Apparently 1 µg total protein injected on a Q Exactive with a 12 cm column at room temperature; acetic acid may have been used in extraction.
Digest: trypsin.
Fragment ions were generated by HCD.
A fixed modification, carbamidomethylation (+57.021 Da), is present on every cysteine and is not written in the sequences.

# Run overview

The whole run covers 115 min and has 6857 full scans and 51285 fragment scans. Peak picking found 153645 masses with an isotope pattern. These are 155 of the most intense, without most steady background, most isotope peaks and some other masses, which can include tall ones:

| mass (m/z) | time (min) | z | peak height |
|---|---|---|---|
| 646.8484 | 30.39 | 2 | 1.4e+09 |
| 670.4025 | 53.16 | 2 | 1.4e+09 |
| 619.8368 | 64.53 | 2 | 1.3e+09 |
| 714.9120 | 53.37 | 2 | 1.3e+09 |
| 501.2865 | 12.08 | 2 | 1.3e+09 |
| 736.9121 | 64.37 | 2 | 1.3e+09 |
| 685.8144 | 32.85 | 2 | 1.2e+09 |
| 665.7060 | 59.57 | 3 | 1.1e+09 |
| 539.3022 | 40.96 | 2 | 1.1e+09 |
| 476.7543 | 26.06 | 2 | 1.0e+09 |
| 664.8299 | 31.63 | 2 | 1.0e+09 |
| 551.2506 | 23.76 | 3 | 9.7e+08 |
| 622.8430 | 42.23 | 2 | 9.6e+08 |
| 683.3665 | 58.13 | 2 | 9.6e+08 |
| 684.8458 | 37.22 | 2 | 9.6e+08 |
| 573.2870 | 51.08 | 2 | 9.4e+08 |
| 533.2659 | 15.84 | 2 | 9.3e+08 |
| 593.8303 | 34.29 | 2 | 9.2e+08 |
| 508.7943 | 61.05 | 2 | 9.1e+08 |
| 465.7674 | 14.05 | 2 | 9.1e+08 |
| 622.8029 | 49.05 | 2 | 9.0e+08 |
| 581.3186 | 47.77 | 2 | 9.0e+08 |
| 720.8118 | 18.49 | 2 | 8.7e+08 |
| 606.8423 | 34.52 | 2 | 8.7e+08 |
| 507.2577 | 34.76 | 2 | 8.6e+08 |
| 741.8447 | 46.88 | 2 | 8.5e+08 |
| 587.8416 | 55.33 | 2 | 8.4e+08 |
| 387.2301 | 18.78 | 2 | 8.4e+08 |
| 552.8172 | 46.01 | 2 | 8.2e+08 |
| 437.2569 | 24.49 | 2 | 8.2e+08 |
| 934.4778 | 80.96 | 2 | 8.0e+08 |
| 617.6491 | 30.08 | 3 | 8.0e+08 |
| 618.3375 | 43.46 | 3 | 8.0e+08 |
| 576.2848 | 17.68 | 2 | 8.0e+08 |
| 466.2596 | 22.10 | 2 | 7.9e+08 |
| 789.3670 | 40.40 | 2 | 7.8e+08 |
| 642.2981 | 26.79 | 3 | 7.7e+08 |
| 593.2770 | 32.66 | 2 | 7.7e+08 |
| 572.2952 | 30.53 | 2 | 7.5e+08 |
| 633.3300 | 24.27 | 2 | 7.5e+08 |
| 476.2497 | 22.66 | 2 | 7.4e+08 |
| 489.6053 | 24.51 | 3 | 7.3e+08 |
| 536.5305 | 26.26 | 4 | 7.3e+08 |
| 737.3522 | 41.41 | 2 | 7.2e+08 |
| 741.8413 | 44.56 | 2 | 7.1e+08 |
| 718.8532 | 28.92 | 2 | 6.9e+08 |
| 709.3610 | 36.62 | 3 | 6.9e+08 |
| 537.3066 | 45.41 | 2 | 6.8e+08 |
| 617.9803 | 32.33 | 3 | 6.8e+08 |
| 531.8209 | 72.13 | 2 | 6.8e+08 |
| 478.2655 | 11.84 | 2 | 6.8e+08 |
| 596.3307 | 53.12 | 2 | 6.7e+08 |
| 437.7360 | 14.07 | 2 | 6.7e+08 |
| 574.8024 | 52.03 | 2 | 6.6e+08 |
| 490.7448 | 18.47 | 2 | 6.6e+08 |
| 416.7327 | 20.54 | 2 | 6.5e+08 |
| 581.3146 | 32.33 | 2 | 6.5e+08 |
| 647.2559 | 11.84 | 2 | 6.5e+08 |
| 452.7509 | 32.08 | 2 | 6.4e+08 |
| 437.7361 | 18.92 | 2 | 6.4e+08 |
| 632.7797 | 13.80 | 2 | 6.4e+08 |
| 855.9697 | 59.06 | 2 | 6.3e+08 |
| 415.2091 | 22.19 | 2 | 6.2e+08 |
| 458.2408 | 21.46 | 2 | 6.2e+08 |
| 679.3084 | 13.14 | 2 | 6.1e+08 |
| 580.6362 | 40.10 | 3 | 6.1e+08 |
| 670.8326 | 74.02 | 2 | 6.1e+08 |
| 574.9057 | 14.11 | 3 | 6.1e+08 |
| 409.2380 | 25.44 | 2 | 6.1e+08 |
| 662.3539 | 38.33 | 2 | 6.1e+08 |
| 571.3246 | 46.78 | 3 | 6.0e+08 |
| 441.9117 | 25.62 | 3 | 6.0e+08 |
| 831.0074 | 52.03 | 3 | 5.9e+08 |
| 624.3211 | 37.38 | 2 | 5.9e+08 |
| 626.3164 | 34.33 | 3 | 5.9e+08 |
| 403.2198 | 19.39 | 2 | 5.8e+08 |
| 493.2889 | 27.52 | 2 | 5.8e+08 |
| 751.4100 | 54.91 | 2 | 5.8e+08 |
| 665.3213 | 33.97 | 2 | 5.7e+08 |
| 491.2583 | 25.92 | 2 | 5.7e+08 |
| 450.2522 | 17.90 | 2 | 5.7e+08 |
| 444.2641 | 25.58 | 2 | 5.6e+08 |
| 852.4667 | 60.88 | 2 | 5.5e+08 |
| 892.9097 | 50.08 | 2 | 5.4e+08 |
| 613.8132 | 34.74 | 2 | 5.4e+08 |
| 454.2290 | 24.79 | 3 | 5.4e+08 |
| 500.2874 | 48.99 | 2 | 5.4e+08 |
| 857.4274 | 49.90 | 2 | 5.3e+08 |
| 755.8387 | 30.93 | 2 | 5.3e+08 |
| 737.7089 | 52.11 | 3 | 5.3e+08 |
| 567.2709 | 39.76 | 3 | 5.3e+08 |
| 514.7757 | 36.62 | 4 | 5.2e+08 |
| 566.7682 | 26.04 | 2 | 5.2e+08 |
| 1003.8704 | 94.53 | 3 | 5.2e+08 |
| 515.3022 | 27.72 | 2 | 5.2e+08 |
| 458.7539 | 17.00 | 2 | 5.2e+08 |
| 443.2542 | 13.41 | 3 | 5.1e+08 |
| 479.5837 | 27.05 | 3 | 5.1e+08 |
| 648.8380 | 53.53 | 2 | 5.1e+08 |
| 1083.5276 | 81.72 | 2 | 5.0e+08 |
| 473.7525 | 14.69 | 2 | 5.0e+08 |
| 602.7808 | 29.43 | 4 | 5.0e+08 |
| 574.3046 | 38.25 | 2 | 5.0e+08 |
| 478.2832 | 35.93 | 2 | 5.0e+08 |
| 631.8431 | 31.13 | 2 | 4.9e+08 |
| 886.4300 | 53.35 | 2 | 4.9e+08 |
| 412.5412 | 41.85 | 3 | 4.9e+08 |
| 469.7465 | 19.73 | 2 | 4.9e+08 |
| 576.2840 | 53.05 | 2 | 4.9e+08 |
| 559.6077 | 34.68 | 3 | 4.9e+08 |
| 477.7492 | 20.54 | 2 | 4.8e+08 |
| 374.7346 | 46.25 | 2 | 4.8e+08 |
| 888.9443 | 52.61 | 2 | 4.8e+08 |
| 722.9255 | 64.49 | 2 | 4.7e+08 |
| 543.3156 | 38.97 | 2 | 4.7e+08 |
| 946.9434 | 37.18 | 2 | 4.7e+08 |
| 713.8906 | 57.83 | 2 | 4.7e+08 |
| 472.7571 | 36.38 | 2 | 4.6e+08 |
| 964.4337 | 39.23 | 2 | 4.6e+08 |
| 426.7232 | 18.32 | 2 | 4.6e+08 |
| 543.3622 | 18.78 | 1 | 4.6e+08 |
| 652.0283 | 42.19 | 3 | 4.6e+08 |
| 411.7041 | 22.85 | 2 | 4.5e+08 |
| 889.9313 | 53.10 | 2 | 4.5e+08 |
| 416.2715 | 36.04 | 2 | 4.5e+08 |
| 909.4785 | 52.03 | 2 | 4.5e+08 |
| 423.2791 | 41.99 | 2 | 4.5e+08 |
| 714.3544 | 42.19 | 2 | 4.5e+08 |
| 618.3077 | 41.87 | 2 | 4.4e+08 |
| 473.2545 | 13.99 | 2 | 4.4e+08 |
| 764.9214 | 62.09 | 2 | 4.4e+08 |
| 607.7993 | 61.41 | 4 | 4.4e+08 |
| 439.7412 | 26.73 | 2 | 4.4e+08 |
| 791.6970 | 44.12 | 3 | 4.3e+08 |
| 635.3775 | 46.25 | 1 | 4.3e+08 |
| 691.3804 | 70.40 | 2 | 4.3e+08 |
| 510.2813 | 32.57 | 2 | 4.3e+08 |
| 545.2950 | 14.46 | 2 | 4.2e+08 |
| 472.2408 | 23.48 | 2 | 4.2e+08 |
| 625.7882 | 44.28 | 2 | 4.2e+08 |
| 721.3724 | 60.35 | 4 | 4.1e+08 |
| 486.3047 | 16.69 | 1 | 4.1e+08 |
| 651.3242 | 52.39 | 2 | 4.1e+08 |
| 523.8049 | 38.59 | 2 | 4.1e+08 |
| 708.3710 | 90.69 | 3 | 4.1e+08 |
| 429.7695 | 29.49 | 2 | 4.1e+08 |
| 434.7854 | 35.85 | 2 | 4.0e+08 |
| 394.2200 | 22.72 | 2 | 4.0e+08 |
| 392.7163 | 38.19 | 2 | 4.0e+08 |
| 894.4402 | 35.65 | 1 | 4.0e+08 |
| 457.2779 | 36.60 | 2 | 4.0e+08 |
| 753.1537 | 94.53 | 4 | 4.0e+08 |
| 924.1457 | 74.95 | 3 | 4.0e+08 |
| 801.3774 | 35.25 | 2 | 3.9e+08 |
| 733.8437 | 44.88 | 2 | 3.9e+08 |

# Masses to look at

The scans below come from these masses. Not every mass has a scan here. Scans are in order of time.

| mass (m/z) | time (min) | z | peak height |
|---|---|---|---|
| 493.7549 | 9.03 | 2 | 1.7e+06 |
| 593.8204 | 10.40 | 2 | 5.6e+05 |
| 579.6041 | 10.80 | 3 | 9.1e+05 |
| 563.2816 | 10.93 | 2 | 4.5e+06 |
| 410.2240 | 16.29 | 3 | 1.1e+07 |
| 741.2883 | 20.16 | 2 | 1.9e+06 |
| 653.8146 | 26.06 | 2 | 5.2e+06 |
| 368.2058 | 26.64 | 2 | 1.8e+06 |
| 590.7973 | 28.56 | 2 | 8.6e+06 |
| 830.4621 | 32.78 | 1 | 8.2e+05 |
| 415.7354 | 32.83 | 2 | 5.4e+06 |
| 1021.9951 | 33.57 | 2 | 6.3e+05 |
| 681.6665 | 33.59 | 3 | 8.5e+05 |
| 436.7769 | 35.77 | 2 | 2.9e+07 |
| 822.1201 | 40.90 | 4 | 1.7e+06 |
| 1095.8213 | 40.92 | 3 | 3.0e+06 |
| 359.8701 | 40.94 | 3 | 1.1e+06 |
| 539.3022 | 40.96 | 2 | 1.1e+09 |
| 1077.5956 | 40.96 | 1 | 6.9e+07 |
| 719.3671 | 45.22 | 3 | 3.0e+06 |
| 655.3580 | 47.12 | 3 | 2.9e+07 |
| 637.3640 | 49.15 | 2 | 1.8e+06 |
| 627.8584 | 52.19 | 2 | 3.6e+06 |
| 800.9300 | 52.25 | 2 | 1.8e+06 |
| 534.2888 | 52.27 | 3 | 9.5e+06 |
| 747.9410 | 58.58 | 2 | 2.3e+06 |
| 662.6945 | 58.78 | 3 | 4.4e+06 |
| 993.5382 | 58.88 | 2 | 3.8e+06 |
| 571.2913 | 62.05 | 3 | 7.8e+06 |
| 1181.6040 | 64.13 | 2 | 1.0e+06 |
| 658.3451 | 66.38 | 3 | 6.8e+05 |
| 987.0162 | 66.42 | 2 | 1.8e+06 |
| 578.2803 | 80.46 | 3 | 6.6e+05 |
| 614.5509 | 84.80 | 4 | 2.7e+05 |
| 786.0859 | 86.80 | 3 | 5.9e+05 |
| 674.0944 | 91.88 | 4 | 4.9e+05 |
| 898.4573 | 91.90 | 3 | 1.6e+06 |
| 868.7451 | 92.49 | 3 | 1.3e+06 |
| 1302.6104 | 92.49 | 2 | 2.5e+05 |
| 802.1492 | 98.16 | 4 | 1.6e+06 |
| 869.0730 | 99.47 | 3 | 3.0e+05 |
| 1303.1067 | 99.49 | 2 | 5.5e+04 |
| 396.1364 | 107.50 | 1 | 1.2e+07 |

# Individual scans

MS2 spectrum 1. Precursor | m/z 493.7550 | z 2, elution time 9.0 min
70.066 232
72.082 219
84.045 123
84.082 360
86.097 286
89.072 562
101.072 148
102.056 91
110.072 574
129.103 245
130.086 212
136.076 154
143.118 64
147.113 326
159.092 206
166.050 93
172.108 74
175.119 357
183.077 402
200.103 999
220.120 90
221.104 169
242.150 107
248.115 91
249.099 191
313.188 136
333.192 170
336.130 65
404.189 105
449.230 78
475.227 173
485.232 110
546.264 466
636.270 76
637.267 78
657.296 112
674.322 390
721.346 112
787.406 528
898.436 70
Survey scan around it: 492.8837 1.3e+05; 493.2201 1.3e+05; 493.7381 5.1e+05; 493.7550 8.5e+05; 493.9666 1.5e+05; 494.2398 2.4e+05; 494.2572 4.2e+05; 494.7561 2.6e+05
Ranking: {"AQLQAANDR": "99%"}
Fragment annotation:
y1+: 175.119
y3+: 404.189
y4+: 475.227
y5+: 546.264
y6+: 674.322
y7+: 787.406
b2+: 200.103
b3+: 313.188
y6-NH3+: 657.296
y8-NH3+: 898.436
y8-H2O++: 449.230
b2-NH3+: 183.077
a2+: 172.108
int QL: 242.150
immonium Q-NH3: 84.045
immonium L/I: 86.097
immonium Q: 101.072

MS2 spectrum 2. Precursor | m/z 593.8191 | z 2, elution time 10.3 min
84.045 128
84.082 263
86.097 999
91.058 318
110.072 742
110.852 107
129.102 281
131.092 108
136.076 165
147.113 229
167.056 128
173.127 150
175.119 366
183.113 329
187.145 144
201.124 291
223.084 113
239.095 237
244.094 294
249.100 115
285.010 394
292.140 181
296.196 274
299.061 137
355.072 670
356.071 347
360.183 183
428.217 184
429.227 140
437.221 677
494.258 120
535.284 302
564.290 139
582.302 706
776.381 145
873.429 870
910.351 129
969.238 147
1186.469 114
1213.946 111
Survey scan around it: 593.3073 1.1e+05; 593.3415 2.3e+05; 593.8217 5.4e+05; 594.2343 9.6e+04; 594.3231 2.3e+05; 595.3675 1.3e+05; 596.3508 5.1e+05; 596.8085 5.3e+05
Ranking: {"VTLPGHPGHGSK": "99%"}
Fragment annotation:
y1+: 147.113
y6+: 582.302
y7++: 360.183
y8+: 776.381
y9+: 873.429
y9++: 437.221
b2+: 201.124
y1-H2O+: 129.102
y6-H2O+: 564.290
y11-H2O++: 535.284
b2-H2O+: 183.113
b3-H2O+: 296.196
a2+: 173.127
int PGH: 292.140
immonium K-NH3: 84.082
immonium L/I: 86.097
immonium H: 110.072

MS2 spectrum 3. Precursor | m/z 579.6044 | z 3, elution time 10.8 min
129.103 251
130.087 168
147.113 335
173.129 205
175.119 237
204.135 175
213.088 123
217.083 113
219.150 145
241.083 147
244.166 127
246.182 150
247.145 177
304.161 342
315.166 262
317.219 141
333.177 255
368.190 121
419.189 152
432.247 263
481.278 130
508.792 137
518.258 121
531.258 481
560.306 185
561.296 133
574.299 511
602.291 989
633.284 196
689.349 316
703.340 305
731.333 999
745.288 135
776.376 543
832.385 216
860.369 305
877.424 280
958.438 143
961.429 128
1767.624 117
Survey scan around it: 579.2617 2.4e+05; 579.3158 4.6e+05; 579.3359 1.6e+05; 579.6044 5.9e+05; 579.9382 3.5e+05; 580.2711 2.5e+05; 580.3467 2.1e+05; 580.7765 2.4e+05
Ranking: {"RSETGAEETSEQDAVK": "99%"}
Fragment annotation:
y1+: 147.113
y2+: 246.182
y3+: 317.219
y4+: 432.247
y5+: 560.306
y6+: 689.349
y7+: 776.376
y8+: 877.424
b5+: 531.258
b6+: 602.291
b7+: 731.333
b8+: 860.369
b9+: 961.429
y1-H2O+: 129.103
y1-NH3+: 130.087
a6+: 574.299
a7+: 703.340
a8+: 832.385
int SE: 217.083

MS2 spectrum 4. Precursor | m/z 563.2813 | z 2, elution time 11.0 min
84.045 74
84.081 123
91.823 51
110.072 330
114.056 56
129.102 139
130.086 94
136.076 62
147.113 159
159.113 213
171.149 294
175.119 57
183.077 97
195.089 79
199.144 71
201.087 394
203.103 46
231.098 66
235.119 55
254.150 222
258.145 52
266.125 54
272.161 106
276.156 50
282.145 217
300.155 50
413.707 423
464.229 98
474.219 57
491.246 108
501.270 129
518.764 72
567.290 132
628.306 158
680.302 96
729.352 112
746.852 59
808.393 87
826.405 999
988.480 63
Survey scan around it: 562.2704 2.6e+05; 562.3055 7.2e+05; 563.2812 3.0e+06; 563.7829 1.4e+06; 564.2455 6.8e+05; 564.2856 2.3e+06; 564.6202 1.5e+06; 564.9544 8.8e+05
Ranking: {"[+42.0106]-ASVPTHQSEK": "99%"}
Fragment annotation:
y1+: 147.113
y2+: 276.156
y4+: 491.246
y5+: 628.306
y6+: 729.352
y7+: 826.405
y7++: 413.707
b1+: 114.056
b2+: 201.087
b3+: 300.155
y1-H2O+: 129.102
y1-NH3+: 130.086
y2-H2O+: 258.145
y4-NH3+: 474.219
y7-H2O+: 808.393
b2-H2O+: 183.077
b3-H2O+: 282.145
a3+: 272.161
int HQ: 266.125
int PTHQ: 464.229
int PTHQSE: 680.302
immonium E-H2O: 84.045
immonium K-NH3: 84.081
immonium H: 110.072

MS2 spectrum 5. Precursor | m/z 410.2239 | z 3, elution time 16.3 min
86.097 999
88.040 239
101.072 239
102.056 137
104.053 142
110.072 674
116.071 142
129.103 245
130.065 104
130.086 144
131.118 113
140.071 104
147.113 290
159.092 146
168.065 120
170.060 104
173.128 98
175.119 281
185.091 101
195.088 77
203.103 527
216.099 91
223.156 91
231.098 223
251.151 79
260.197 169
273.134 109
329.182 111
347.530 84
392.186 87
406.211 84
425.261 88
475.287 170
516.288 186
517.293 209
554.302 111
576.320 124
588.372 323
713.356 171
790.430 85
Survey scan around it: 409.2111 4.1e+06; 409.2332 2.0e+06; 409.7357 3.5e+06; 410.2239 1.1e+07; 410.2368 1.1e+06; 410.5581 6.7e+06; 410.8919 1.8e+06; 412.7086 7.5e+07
Ranking: {"STHIVHELHR": "60%"}
Fragment annotation:
y1+: 175.119
y3+: 425.261
y4+: 554.302
y6+: 790.430
y8+++: 347.530
b6-H2O++: 329.182
immonium L/I: 86.097
immonium E: 102.056
immonium H: 110.072

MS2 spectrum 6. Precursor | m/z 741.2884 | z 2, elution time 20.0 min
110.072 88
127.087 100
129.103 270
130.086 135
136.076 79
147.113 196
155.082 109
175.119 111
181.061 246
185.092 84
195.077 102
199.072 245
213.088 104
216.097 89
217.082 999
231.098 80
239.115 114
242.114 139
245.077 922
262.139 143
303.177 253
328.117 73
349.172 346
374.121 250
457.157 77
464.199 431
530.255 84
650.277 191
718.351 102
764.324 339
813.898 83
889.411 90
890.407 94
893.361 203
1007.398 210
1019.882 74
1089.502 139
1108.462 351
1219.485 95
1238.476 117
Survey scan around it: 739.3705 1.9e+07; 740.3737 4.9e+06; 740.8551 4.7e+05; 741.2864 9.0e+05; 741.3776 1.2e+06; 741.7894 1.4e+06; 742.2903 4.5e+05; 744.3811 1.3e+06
Ranking: {"DEETNENWDSDK": "99%"}
Fragment annotation:
y1+: 147.113
y2+: 262.139
y3+: 349.172
y4+: 464.199
y5+: 650.277
y6+: 764.324
y7+: 893.361
y8+: 1007.398
y9+: 1108.462
b2+: 245.077
b3+: 374.121
y1-H2O+: 129.103
y1-NH3+: 130.086
y10-H2O+: 1219.485
b4-H2O+: 457.157
a2+: 217.082
int ET-H2O: 213.088
int TN: 216.097
int ET: 231.098

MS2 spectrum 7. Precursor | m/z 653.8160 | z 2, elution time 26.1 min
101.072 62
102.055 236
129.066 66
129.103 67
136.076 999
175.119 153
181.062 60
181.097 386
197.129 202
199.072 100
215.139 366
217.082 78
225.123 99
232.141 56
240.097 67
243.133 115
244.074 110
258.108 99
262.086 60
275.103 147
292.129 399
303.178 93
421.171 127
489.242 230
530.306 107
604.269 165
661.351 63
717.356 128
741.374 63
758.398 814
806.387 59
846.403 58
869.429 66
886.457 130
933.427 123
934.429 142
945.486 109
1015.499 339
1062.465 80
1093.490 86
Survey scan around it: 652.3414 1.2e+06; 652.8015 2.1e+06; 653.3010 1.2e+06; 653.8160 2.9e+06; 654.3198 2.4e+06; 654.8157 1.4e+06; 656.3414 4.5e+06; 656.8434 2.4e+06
Ranking: {"YQEQPMGQLGR": "99%"}
Fragment annotation:
y1+: 175.119
y2+: 232.141
y5+: 530.306
y6+: 661.351
y7+: 758.398
y8+: 886.457
y9+: 1015.499
b2+: 292.129
b3+: 421.171
y7-NH3+: 741.374
y8-NH3+: 869.429
b2-NH3+: 275.103
int QE-H2O: 240.097
int QE: 258.108
immonium Q: 101.072
immonium E: 102.055
immonium Y: 136.076
Looks chimeric with: ELESELDGEQR [z=2] - b2+ 243.133, y2+ 303.178, y4+ 489.242, y5+ 604.269, y6+ 717.356, y8+ 933.427, y9+ 1062.465

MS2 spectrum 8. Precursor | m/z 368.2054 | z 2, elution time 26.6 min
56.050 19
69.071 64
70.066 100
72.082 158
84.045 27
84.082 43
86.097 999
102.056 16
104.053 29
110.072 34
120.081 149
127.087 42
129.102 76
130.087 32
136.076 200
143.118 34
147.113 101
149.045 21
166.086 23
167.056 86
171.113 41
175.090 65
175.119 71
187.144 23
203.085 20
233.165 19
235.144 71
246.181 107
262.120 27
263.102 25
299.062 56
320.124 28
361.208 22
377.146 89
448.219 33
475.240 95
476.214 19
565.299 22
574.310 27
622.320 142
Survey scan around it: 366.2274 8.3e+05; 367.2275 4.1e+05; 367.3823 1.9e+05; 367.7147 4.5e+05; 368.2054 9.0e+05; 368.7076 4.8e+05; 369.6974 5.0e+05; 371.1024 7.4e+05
Ranking: {"IGGFDVK": "99%"}
Fragment annotation:
y1+: 147.113
y2+: 246.181
y3+: 361.208
y5+: 565.299
y6+: 622.320
b2+: 171.113
y1-H2O+: 129.102
y1-NH3+: 130.087
a2+: 143.118
int GGF: 262.120
int FD: 263.102
int GFD: 320.124
int GGFD: 377.146
immonium V: 72.082
immonium K-NH3: 84.082
immonium L/I: 86.097
immonium F: 120.081

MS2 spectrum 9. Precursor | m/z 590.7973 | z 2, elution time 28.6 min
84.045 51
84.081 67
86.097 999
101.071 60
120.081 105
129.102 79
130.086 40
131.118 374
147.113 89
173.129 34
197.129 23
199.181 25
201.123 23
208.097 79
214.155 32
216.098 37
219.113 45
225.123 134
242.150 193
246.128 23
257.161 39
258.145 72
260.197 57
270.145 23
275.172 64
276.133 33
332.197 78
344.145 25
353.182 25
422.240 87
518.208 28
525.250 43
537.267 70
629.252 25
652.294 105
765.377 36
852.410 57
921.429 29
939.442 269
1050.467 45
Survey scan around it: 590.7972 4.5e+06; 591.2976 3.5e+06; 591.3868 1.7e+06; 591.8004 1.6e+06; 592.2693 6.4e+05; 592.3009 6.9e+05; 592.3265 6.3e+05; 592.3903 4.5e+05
Ranking: {"LQSSIDDFQK": "99%"}
Fragment annotation:
y1+: 147.113
y2+: 275.172
y3+: 422.240
y4+: 537.267
y5+: 652.294
y6+: 765.377
y7+: 852.410
y8+: 939.442
b2+: 242.150
y1-H2O+: 129.102
y1-NH3+: 130.086
y2-H2O+: 257.161
y2-NH3+: 258.145
y8-H2O+: 921.429
y9-NH3+: 1050.467
y9-H2O++: 525.250
b2-NH3+: 225.123
a2+: 214.155
int SI-CO: 173.129
int SI: 201.123
int QS: 216.098
int FQ: 276.133
int IDD: 344.145
immonium Q-NH3: 84.045
immonium K-NH3: 84.081
immonium L/I: 86.097
immonium Q: 101.071
immonium F: 120.081

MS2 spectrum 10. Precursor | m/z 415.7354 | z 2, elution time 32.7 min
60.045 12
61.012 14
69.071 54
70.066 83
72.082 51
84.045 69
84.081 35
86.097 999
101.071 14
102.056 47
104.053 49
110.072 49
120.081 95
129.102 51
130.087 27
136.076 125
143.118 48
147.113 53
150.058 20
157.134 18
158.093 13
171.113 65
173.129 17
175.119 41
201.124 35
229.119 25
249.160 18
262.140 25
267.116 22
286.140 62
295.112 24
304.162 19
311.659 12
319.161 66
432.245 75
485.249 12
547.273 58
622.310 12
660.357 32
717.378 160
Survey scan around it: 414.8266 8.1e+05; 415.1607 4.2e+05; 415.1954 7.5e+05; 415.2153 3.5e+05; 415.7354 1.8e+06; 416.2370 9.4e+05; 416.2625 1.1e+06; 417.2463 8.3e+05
Ranking: {"IGIDLGDK": "99%"}
Fragment annotation:
y1+: 147.113
y2+: 262.140
y3+: 319.161
y4+: 432.245
y5+: 547.273
y6+: 660.357
y7+: 717.378
b2+: 171.113
y1-H2O+: 129.102
y1-NH3+: 130.087
a2+: 143.118
int ID-CO: 201.124
int ID: 229.119
int GID: 286.140
immonium K-NH3: 84.081
immonium L/I: 86.097

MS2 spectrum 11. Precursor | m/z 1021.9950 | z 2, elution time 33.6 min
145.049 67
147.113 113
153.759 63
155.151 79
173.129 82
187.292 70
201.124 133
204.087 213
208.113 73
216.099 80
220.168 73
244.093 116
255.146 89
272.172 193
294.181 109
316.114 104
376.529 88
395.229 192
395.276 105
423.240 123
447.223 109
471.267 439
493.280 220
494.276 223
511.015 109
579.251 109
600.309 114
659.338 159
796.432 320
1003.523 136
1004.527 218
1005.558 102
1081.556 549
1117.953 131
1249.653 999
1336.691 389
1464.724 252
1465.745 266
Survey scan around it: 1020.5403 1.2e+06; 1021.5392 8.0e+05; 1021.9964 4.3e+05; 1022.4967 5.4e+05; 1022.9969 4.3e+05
Ranking: {"FSTNEGASPAPTSPIDAQPR": "90%"}
Fragment annotation:
y2+: 272.172
y4+: 471.267
y7+: 796.432
y10+: 1081.556
y12+: 1249.653
y13+: 1336.691
y15+: 1464.724
b5+: 579.251
y2-NH3+: 255.146
int TN: 216.099
int NE: 244.093

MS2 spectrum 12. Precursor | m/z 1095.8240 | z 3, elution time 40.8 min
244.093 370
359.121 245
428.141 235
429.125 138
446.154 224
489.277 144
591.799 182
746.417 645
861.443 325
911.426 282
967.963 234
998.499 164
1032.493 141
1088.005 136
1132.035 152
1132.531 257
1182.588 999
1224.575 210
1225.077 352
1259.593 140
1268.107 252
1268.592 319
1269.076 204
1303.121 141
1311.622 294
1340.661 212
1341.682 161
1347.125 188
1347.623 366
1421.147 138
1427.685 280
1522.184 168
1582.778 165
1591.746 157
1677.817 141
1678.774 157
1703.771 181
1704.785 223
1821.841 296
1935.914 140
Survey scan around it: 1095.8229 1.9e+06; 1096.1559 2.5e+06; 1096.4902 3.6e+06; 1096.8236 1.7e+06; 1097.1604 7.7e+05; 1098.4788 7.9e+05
Ranking: {"NEDSFASSGQAQELGSSYSGTPSHDGTVNSLR": "99%"}
Fragment annotation:
y4+: 489.277
y7+: 746.417
y8+: 861.443
y9+: 998.499
y11+: 1182.588
y11++: 591.799
y13+: 1340.661
y14+: 1427.685
y18+: 1821.841
y18++: 911.426
y19++: 967.963
y20++: 1032.493
y22++: 1132.035
y24++: 1224.575
y25++: 1268.107
y26++: 1311.622
y27++: 1347.125
b2+: 244.093
b3+: 359.121
b4+: 446.154
y21-NH3++: 1088.005
y25-NH3++: 1259.593
b4-H2O+: 428.141
b4-NH3+: 429.125
y22++ iso1: 1132.531
y24++ iso1: 1225.077
y27++ iso1: 1347.623

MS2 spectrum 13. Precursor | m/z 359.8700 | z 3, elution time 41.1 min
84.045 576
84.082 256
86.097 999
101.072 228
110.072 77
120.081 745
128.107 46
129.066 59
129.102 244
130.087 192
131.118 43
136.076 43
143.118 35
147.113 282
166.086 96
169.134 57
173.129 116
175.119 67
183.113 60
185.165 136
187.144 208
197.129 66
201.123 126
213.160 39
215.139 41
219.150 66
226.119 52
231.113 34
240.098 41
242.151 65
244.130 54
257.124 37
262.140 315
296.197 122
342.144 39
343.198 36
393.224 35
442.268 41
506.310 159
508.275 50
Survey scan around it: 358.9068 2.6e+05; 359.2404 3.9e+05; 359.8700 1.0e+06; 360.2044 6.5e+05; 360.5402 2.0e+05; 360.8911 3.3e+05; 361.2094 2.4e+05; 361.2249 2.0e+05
Ranking: {"VTIQQFVDK": "99%"}
Fragment annotation:
y1+: 147.113
y2+: 262.140
y4+: 508.275
b2+: 201.123
b4+: 442.268
y1-H2O+: 129.102
y1-NH3+: 130.087
y2-H2O+: 244.130
y3-H2O+: 343.198
b2-H2O+: 183.113
b3-H2O+: 296.197
a2+: 173.129
int TI-CO: 187.144
int TI-H2O: 197.129
int TI: 215.139
int IQ: 242.151
int QQ: 257.124
immonium Q-NH3: 84.045
immonium K-NH3: 84.082
immonium L/I: 86.097
immonium Q: 101.072
immonium F: 120.081

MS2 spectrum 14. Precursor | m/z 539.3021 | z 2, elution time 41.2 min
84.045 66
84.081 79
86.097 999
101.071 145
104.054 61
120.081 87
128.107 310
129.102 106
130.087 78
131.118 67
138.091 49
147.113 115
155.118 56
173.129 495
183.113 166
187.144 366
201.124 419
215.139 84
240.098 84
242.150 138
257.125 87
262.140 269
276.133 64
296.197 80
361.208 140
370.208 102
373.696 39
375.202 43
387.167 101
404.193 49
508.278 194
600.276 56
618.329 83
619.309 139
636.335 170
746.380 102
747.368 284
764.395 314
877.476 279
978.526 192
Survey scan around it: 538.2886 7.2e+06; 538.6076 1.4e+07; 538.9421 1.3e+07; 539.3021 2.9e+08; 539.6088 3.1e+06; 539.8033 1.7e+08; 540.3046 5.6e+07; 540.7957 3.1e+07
Same neutral mass as scan 13, in a different charge state and at about the same time. Shared peaks include scan 13's b2+, y1+, y2+ and y4+.
Ranking: {"VTIQQFVDK": "99%"}
Fragment annotation:
y1+: 147.113
y2+: 262.140
y3+: 361.208
y4+: 508.278
y5+: 636.335
y6+: 764.395
y7+: 877.476
y8+: 978.526
b2+: 201.124
y1-H2O+: 129.102
y1-NH3+: 130.087
y5-H2O+: 618.329
y5-NH3+: 619.309
y6-H2O+: 746.380
y6-NH3+: 747.368
y6-H2O++: 373.696
b2-H2O+: 183.113
b3-H2O+: 296.197
a2+: 173.129
int TI-CO: 187.144
int TI: 215.139
int IQ: 242.150
int QQ: 257.125
int QF: 276.133
int IQQ: 370.208
int QFV: 375.202
int QQF: 404.193
immonium Q-NH3: 84.045
immonium K-NH3: 84.081
immonium L/I: 86.097
immonium Q: 101.071
immonium F: 120.081

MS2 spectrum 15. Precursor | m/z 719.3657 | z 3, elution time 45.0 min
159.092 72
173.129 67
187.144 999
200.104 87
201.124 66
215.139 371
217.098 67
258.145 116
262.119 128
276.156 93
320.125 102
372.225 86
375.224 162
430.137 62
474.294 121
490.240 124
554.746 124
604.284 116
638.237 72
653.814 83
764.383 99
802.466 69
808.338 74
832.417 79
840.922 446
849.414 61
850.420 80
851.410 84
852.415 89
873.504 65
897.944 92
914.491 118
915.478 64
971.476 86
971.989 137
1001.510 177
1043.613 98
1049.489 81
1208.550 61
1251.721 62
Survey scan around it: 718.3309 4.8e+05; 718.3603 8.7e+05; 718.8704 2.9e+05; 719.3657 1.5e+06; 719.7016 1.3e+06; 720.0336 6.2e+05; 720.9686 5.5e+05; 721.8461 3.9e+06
Ranking: {"TLFNPGCDHAGIATQVVVEK": "99%"}
Fragment annotation:
y2+: 276.156
y3+: 375.224
y4+: 474.294
y7+: 802.466
y8+: 873.504
y10+: 1043.613
y16++: 840.922
y17++: 897.944
y18++: 971.476
b2+: 215.139
y2-H2O+: 258.145
y16-NH3++: 832.417
a2+: 187.144
int FN: 262.119
int PGCD: 430.137
int PGCDHA: 638.237

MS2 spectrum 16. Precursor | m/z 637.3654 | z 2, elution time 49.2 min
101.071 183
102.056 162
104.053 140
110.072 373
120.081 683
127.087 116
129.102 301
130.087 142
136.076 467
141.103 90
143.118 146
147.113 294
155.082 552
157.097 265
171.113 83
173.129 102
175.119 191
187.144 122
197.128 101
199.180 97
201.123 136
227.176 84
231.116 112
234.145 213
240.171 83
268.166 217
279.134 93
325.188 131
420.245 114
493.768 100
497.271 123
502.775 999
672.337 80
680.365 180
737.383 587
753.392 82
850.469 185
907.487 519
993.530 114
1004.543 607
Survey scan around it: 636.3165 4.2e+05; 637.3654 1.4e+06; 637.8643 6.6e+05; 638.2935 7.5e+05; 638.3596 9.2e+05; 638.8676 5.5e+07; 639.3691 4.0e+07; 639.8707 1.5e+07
Ranking: {"VGLPGLGPYSVSK": "99%"}
Fragment annotation:
y1+: 147.113
y2+: 234.145
y4+: 420.245
y6+: 680.365
y7+: 737.383
y8+: 850.469
y9+: 907.487
y10+: 1004.543
y10++: 502.775
b2+: 157.097
y1-NH3+: 130.087
y10-H2O++: 493.768
a2+: 129.102
int PG-CO: 127.087
int GL-CO: 143.118
int PG: 155.082
int GL: 171.113
int GLP: 268.166
int GLPG: 325.188
immonium Y: 136.076

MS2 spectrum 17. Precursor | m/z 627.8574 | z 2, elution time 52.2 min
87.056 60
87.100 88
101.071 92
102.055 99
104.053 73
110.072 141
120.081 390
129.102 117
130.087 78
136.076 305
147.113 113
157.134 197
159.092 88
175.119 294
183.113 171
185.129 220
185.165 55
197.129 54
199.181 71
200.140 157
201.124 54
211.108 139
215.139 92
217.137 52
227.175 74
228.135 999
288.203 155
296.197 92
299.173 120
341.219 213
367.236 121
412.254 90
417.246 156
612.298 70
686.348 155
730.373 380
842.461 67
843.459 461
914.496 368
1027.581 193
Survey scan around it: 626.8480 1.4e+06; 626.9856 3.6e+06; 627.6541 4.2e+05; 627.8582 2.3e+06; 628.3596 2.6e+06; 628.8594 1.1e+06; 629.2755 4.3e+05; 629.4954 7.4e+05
Ranking: {"LNLALTPDELR": "99%"}
Fragment annotation:
y1+: 175.119
y2+: 288.203
y3+: 417.246
y6+: 730.373
y7+: 843.459
y8+: 914.496
y9+: 1027.581
b2+: 228.135
b3+: 341.219
b4+: 412.254
y5-NH3+: 612.298
b2-NH3+: 211.108
a2+: 200.140
int LA-CO: 157.134
int LA: 185.129
int LT-H2O: 197.129
int LT: 215.139
int NLA: 299.173
immonium N: 87.056
immonium E: 102.055

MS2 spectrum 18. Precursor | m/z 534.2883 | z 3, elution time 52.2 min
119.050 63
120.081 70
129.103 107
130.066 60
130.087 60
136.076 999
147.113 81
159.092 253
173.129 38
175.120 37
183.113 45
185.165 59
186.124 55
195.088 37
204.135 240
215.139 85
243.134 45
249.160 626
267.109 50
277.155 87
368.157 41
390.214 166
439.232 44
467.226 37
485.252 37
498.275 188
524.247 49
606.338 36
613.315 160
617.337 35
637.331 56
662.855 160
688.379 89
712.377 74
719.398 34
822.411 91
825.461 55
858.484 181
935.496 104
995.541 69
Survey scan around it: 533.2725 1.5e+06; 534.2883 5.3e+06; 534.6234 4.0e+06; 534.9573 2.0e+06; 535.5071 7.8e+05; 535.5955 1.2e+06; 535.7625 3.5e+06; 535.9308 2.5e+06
Ranking: {"YIVTEHGIANLWGK": "99%"}
Fragment annotation:
y1+: 147.113
y2+: 204.135
y3+: 390.214
y5+: 617.337
y6+: 688.379
y8+: 858.484
y9+: 995.541
y9++: 498.275
y11++: 613.315
y12++: 662.855
y13++: 719.398
b2+: 277.155
y1-H2O+: 129.103
y1-NH3+: 130.087
y2-H2O+: 186.124
a2+: 249.160
int HG: 195.088
int EH: 267.109
int TEH: 368.157
int VTEH: 467.226
int ANLW: 485.252
immonium Y: 136.076
immonium W: 159.092

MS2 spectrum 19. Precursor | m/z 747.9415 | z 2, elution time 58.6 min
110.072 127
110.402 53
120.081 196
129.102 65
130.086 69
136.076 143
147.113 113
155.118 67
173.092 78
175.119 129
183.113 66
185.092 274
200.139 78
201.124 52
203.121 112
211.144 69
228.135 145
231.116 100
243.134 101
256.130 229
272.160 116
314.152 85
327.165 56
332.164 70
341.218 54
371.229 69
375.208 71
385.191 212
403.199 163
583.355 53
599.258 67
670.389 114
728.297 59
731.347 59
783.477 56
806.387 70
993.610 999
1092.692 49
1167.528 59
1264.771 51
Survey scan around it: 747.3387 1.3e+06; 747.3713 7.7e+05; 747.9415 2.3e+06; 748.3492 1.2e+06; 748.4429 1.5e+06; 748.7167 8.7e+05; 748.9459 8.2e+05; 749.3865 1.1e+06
Ranking: {"VMTAVPLLSPTPLR": "99%"}
Fragment annotation:
y1+: 175.119
y5+: 583.355
y6+: 670.389
y7+: 783.477
y9+: 993.610
y12+: 1264.771
b2+: 231.116
b3+: 332.164
b4+: 403.199
b3-H2O+: 314.152
b4-H2O+: 385.191
a2+: 203.121
a4+: 375.208
int TA: 173.092
int LS-H2O: 183.113
int SP: 185.092
int LS: 201.124
int PL: 211.144
int TAV: 272.160

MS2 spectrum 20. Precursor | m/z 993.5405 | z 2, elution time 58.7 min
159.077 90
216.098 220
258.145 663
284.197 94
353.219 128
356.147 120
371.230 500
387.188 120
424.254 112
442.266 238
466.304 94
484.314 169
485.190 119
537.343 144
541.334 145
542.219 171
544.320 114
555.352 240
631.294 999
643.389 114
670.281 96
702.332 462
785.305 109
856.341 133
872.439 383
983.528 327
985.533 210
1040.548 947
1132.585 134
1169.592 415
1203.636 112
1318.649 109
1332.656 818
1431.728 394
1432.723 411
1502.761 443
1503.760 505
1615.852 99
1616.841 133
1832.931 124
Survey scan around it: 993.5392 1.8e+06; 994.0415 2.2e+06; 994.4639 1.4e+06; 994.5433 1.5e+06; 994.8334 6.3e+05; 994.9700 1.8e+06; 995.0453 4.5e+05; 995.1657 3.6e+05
Ranking: {"SAVLIAVYEGPNEVAAQVR": "99%"}
Fragment annotation:
y5+: 544.320
y6+: 643.389
y9+: 983.528
y10+: 1040.548
y11+: 1169.592
y12+: 1332.656
y13+: 1431.728
y14+: 1502.761
y15+: 1615.852
b2+: 159.077
b3+: 258.145
b4+: 371.230
b5+: 484.314
b6+: 555.352
b4-H2O+: 353.219
b5-H2O+: 466.304
b6-H2O+: 537.343
b10-H2O+: 985.533
int AVL: 284.197
y13+ iso1: 1432.723
y14+ iso1: 1503.760

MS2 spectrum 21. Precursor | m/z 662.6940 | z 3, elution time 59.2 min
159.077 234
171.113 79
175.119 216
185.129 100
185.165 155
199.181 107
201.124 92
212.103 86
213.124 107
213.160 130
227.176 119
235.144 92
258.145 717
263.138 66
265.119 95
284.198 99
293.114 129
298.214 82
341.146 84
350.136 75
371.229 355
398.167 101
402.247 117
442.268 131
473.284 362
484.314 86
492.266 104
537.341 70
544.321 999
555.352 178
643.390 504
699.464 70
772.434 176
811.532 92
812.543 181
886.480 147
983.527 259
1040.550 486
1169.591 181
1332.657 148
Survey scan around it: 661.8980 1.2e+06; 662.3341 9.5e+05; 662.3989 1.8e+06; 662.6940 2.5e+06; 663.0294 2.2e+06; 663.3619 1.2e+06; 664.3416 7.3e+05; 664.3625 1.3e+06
Same neutral mass as scan 20, in a different charge state and at about the same time. Shared peaks include scan 20's b5+, b6+, y5+, y6+, y9+, y10+, y11+ and y12+.
Ranking: {"SAVLIAVYEGPNEVAAQVR": "99%"}
Fragment annotation:
y1+: 175.119
y3+: 402.247
y4+: 473.284
y5+: 544.321
y6+: 643.390
y7+: 772.434
y8+: 886.480
y9+: 983.527
y9++: 492.266
y10+: 1040.550
y11+: 1169.591
y12+: 1332.657
b2+: 159.077
b3+: 258.145
b4+: 371.229
b5+: 484.314
b6+: 555.352
b6-H2O+: 537.341
int AV: 171.113
int IA: 185.129
int VL-CO: 185.165
int LI-CO: 199.181
int PN: 212.103
int VL: 213.160
int LI: 227.176
int VY-CO: 235.144
int VY: 263.138
int YE-CO: 265.119
int AVL: 284.198
int YE: 293.114
int LIA: 298.214
int PNE: 341.146
int YEG: 350.136
int EGPN: 398.167

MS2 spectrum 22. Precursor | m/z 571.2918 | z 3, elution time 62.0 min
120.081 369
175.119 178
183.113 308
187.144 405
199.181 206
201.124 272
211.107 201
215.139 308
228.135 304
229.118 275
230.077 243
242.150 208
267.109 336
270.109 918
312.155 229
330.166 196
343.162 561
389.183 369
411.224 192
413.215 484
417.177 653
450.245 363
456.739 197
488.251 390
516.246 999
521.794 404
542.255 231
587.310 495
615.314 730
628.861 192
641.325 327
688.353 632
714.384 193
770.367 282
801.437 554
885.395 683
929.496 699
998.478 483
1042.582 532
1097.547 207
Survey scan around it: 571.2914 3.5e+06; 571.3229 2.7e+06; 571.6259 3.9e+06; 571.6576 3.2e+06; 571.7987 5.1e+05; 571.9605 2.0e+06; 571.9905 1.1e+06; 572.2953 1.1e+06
Ranking: {"PGDFVVVLDEVEHEK": "99%"}
Fragment annotation:
y3+: 413.215
y4+: 542.255
y5+: 641.325
y6+: 770.367
y7+: 885.395
y8+: 998.478
y9+: 1097.547
b3+: 270.109
b4+: 417.177
b5+: 516.246
b6+: 615.314
b7+: 714.384
a4+: 389.183
a5+: 488.251
int LD-CO: 201.124
int LD: 229.118
int EH: 267.109
immonium F: 120.081

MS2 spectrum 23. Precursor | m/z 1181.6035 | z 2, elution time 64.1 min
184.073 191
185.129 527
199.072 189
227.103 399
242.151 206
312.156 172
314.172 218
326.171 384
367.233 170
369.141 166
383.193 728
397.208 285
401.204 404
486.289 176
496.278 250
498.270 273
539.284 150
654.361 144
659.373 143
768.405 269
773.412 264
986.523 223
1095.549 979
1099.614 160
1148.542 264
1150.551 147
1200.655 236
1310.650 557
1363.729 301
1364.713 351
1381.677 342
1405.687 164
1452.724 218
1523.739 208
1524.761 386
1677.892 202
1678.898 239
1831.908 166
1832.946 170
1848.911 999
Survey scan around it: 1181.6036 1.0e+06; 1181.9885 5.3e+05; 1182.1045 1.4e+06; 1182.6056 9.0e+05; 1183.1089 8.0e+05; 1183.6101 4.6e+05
Ranking: {"ALESIPEVAAASQPTENGVGFFK": "99%"}
Fragment annotation:
y4+: 498.270
y6+: 654.361
y7+: 768.405
y10+: 1095.549
y12+: 1310.650
y13+: 1381.677
y14+: 1452.724
y15+: 1523.739
y18+: 1848.911
b2+: 185.129
b3+: 314.172
b4+: 401.204
b14+: 1364.713
y18-NH3+: 1831.908
b4-H2O+: 383.193
b5-H2O+: 496.278
int PE: 227.103
int VAA: 242.151
int PEV: 326.171
int PEVA: 397.208
int PEVAAA: 539.284

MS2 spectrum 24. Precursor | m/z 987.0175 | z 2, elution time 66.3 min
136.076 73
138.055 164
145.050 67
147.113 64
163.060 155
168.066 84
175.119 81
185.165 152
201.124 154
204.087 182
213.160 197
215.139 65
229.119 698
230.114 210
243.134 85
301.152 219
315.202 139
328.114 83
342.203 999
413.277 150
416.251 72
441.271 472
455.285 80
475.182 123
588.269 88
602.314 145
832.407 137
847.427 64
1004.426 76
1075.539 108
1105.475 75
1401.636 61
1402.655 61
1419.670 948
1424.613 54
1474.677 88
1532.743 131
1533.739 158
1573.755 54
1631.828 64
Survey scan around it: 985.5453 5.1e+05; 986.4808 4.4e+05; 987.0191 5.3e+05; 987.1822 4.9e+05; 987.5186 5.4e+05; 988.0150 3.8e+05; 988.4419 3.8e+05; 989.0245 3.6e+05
Ranking: {"VEIVIPDDFITEGETPAK": "90%"}
Fragment annotation:
y1+: 147.113
y3+: 315.202
y4+: 416.251
y6+: 602.314
y8+: 832.407
y13+: 1419.670
y14+: 1532.743
y15+: 1631.828
b2+: 229.119
b3+: 342.203
b4+: 441.271
y10-NH3+: 1075.539
a2+: 201.124
a4+: 413.277
int IV-CO: 185.165
int IV: 213.160
int IT: 215.139
int EI: 243.134
int PDD: 328.114
int EIVI: 455.285
int PDDF: 475.182
int PDDFI: 588.269
y14+ iso1: 1533.739

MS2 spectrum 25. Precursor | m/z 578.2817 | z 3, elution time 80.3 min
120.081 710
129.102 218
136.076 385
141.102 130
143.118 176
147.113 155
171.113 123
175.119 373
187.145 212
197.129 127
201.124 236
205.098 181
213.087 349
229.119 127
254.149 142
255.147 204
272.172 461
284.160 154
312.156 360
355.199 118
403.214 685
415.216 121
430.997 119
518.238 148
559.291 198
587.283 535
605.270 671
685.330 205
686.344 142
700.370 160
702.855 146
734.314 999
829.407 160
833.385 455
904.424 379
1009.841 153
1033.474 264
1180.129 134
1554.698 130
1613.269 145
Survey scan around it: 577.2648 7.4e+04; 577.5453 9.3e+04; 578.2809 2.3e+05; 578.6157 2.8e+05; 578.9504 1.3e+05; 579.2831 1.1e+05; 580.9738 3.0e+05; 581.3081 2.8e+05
Ranking: {"FGAPDVIEAVESDMPR": "99%"}
Fragment annotation:
y1+: 175.119
y2+: 272.172
y3+: 403.214
y4+: 518.238
y5+: 605.270
y6+: 734.314
y7+: 833.385
y8+: 904.424
y9+: 1033.474
b2+: 205.098
b6+: 587.283
b7+: 700.370
b8+: 829.407
y2-NH3+: 255.147
a6+: 559.291
int AV-CO: 143.118
int AV: 171.113
int VE-CO: 201.124
int PD: 213.087
int VE: 229.119
int PDV: 312.156
immonium F: 120.081

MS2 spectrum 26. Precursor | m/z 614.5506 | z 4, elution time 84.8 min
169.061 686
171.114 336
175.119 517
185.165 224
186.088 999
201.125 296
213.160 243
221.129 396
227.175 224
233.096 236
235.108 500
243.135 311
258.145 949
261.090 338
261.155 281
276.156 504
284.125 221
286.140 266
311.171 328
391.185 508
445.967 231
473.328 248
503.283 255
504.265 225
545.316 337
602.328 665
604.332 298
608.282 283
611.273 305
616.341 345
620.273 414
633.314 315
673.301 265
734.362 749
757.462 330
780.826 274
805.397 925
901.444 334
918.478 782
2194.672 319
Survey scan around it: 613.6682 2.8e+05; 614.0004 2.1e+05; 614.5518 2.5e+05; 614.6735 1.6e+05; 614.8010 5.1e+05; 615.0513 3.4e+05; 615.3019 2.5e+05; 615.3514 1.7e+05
Ranking: {"GQAVDFCHWVSHLIATEIDEK": "90%"}
Fragment annotation:
y2+: 276.156
y3+: 391.185
y4+: 504.265
y5+: 633.314
y6+: 734.362
y7+: 805.397
y8+: 918.478
b2+: 186.088
y2-H2O+: 258.145
y8-NH3+: 901.444
b2-NH3+: 169.061
int AV: 171.114
int LI: 227.175
int EI: 243.135
int AVD: 286.140

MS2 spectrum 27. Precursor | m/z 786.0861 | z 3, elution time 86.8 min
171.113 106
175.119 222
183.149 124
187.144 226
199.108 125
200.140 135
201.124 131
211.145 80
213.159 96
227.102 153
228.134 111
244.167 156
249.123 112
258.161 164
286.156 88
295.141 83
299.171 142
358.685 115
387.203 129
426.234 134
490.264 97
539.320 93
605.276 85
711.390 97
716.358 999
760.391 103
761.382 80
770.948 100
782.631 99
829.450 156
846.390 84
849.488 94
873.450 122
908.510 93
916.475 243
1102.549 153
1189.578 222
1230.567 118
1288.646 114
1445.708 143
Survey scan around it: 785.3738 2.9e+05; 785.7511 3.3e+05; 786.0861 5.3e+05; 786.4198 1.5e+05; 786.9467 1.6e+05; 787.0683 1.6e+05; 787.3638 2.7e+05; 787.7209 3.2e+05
Ranking: {"WVTIPTNIIQSWSIPEISDR as its M+1 isotope": "90%"}
Fragment annotation:
y1+: 175.119
y4+: 490.264
y6+: 716.358
y6++: 358.685
y7+: 829.450
y8+: 916.475
y9+: 1102.549
y10+: 1189.578
b2+: 286.156
b3+: 387.203
a2+: 258.161
int PT-CO: 171.113
int IP-CO: 183.149
int PT: 199.108
int NI-CO: 200.140
int VT: 201.124
int IP: 211.145
int PE: 227.102
int NI: 228.134
int IPTN: 426.234
int PTNII: 539.320

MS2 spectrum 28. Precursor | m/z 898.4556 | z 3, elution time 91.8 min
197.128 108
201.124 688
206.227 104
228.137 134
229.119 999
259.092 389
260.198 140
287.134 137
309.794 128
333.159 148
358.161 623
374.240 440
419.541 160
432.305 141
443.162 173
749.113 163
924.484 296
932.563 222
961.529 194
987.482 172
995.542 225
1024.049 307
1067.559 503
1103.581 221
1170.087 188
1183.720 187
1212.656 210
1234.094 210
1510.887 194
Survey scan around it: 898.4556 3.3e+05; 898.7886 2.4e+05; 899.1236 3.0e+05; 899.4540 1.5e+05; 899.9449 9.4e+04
Ranking: {"VEEMASGAAYCQLTHLLFNAINLK": "90%"}
Fragment annotation:
y2+: 260.198
y3+: 374.240
y8+: 932.563
y17++: 995.542
y18++: 1024.049
y19++: 1067.559
b2+: 229.119
b3+: 358.161
a2+: 201.124
int IN: 228.137
int EE: 259.092
int ASGA: 287.134
int FNA: 333.159

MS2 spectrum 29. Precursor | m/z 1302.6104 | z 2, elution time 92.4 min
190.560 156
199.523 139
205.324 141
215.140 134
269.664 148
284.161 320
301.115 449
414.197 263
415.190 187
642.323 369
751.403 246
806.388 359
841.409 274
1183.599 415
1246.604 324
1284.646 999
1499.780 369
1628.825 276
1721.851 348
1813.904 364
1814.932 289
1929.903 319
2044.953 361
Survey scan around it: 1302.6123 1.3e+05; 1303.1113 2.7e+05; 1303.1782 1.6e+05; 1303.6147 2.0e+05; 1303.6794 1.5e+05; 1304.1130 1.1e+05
Ranking: {"NGELFDDWETLTTQLSYSTLDR": "90%"}
Fragment annotation:
y7+: 841.409
y10+: 1183.599
y11+: 1284.646
y15+: 1813.904
b3+: 301.115
b4+: 414.197

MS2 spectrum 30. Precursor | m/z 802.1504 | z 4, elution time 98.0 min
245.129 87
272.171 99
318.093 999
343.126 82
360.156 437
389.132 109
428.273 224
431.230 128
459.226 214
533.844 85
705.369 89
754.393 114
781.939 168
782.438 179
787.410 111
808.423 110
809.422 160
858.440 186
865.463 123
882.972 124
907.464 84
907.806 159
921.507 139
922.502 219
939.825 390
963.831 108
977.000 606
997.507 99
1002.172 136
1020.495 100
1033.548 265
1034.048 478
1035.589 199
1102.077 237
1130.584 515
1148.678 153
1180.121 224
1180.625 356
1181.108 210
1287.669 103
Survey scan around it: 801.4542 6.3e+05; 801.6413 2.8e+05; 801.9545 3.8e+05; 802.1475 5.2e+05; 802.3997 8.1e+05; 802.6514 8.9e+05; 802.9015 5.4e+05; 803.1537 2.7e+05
Ranking: {"SDDAPFDVVGHLGMSDYFGEIALLLDRPR": "99%"}
Fragment annotation:
y2+: 272.171
y3+: 428.273
y9++: 533.844
y13++: 781.939
y15++: 882.972
y17++: 977.000
y18++: 1033.548
y19++: 1102.077
y20++: 1130.584
y21++: 1180.121
y23+++: 858.440
y24+++: 907.464
y25+++: 939.825
b3+: 318.093
b4+: 389.132
int PF: 245.129
int PFD: 360.156
int PFDV: 459.226
y13++ iso1: 782.438
y24+++ iso1: 907.806
y18++ iso1: 1034.048
y21++ iso1: 1180.625

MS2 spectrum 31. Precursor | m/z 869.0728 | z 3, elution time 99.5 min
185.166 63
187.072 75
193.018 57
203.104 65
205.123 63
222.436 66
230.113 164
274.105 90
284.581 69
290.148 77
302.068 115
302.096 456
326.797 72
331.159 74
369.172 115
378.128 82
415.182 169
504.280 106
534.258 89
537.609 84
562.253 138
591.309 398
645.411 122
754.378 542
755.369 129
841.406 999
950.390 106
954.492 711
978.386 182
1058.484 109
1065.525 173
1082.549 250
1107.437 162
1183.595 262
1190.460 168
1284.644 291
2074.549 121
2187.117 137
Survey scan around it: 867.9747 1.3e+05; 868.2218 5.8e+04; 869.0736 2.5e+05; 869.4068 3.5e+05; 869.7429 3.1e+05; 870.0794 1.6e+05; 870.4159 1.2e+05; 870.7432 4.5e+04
Against scan 29, this peptide measures about 0.99 Da heavier. The peaks in common include that scan's y7+, y10+ and y11+. Shifted by that mass: that scan's b4+ to 415.182.
Ranking: {"N[+0.9840]GELFDDWETLTTQLSYSTLDR": "98%"}
Fragment annotation:
y2+: 290.148
y4+: 504.280
y5+: 591.309
y6+: 754.378
y7+: 841.406
y8+: 954.492
y9+: 1082.549
y10+: 1183.595
y11+: 1284.644
b3+: 302.096
b4+: 415.182
b5+: 562.253
b8+: 978.386
b9+: 1107.437
y6-NH3++: 369.172
y9-NH3+: 1065.525
b10-H2O+: 1190.460
a3+: 274.105
a5+: 534.258
a8+: 950.390
int GE: 187.072
int TT: 203.104
int TQ: 230.113
int TTQ: 331.159
int FDD: 378.128

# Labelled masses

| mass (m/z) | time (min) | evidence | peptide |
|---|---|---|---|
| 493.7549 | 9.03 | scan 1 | AQLQAANDR |
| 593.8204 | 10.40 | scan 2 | VTLPGHPGHGSK |
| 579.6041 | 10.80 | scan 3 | RSETGAEETSEQDAVK |
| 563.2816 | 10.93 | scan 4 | [+42.0106]-ASVPTHQSEK |
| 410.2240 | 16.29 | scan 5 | STHIVHELHR (uncertain) |
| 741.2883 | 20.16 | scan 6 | DEETNENWDSDK |
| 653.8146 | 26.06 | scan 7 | YQEQPMGQLGR |
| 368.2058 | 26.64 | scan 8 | IGGFDVK |
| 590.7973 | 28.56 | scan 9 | LQSSIDDFQK |
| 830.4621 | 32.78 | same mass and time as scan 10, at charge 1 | IGIDLGDK |
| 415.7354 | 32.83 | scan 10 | IGIDLGDK |
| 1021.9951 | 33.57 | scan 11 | FSTNEGASPAPTSPIDAQPR |
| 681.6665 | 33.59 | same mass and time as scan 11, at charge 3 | FSTNEGASPAPTSPIDAQPR |
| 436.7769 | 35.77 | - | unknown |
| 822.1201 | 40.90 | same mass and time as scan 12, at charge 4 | NEDSFASSGQAQELGSSYSGTPSHDGTVNSLR |
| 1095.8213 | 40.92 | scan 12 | NEDSFASSGQAQELGSSYSGTPSHDGTVNSLR |
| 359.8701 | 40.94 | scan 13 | VTIQQFVDK |
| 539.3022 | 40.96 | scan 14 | VTIQQFVDK |
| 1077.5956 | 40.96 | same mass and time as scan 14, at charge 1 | VTIQQFVDK |
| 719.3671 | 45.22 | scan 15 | TLFNPGCDHAGIATQVVVEK |
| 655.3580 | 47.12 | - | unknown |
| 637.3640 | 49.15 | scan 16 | VGLPGLGPYSVSK |
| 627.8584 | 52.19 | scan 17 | LNLALTPDELR |
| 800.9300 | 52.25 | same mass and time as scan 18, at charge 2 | YIVTEHGIANLWGK |
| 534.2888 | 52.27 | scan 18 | YIVTEHGIANLWGK |
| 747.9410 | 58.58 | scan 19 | VMTAVPLLSPTPLR |
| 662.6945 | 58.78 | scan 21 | SAVLIAVYEGPNEVAAQVR |
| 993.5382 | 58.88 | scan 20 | SAVLIAVYEGPNEVAAQVR |
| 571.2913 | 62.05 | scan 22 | PGDFVVVLDEVEHEK |
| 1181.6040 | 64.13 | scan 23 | ALESIPEVAAASQPTENGVGFFK |
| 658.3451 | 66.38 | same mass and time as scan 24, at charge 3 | VEIVIPDDFITEGETPAK |
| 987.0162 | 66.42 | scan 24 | VEIVIPDDFITEGETPAK |
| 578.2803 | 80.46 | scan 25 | FGAPDVIEAVESDMPR |
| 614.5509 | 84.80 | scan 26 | GQAVDFCHWVSHLIATEIDEK |
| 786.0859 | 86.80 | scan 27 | WVTIPTNIIQSWSIPEISDR as its M+1 isotope |
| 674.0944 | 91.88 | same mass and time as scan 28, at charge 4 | VEEMASGAAYCQLTHLLFNAINLK |
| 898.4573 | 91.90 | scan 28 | VEEMASGAAYCQLTHLLFNAINLK |
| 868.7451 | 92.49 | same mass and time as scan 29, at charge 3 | NGELFDDWETLTTQLSYSTLDR |
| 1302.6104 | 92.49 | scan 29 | NGELFDDWETLTTQLSYSTLDR |
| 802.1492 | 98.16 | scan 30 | SDDAPFDVVGHLGMSDYFGEIALLLDRPR |
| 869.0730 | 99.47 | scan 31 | N[+0.9840]GELFDDWETLTTQLSYSTLDR |
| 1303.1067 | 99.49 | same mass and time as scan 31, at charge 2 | N[+0.9840]GELFDDWETLTTQLSYSTLDR |
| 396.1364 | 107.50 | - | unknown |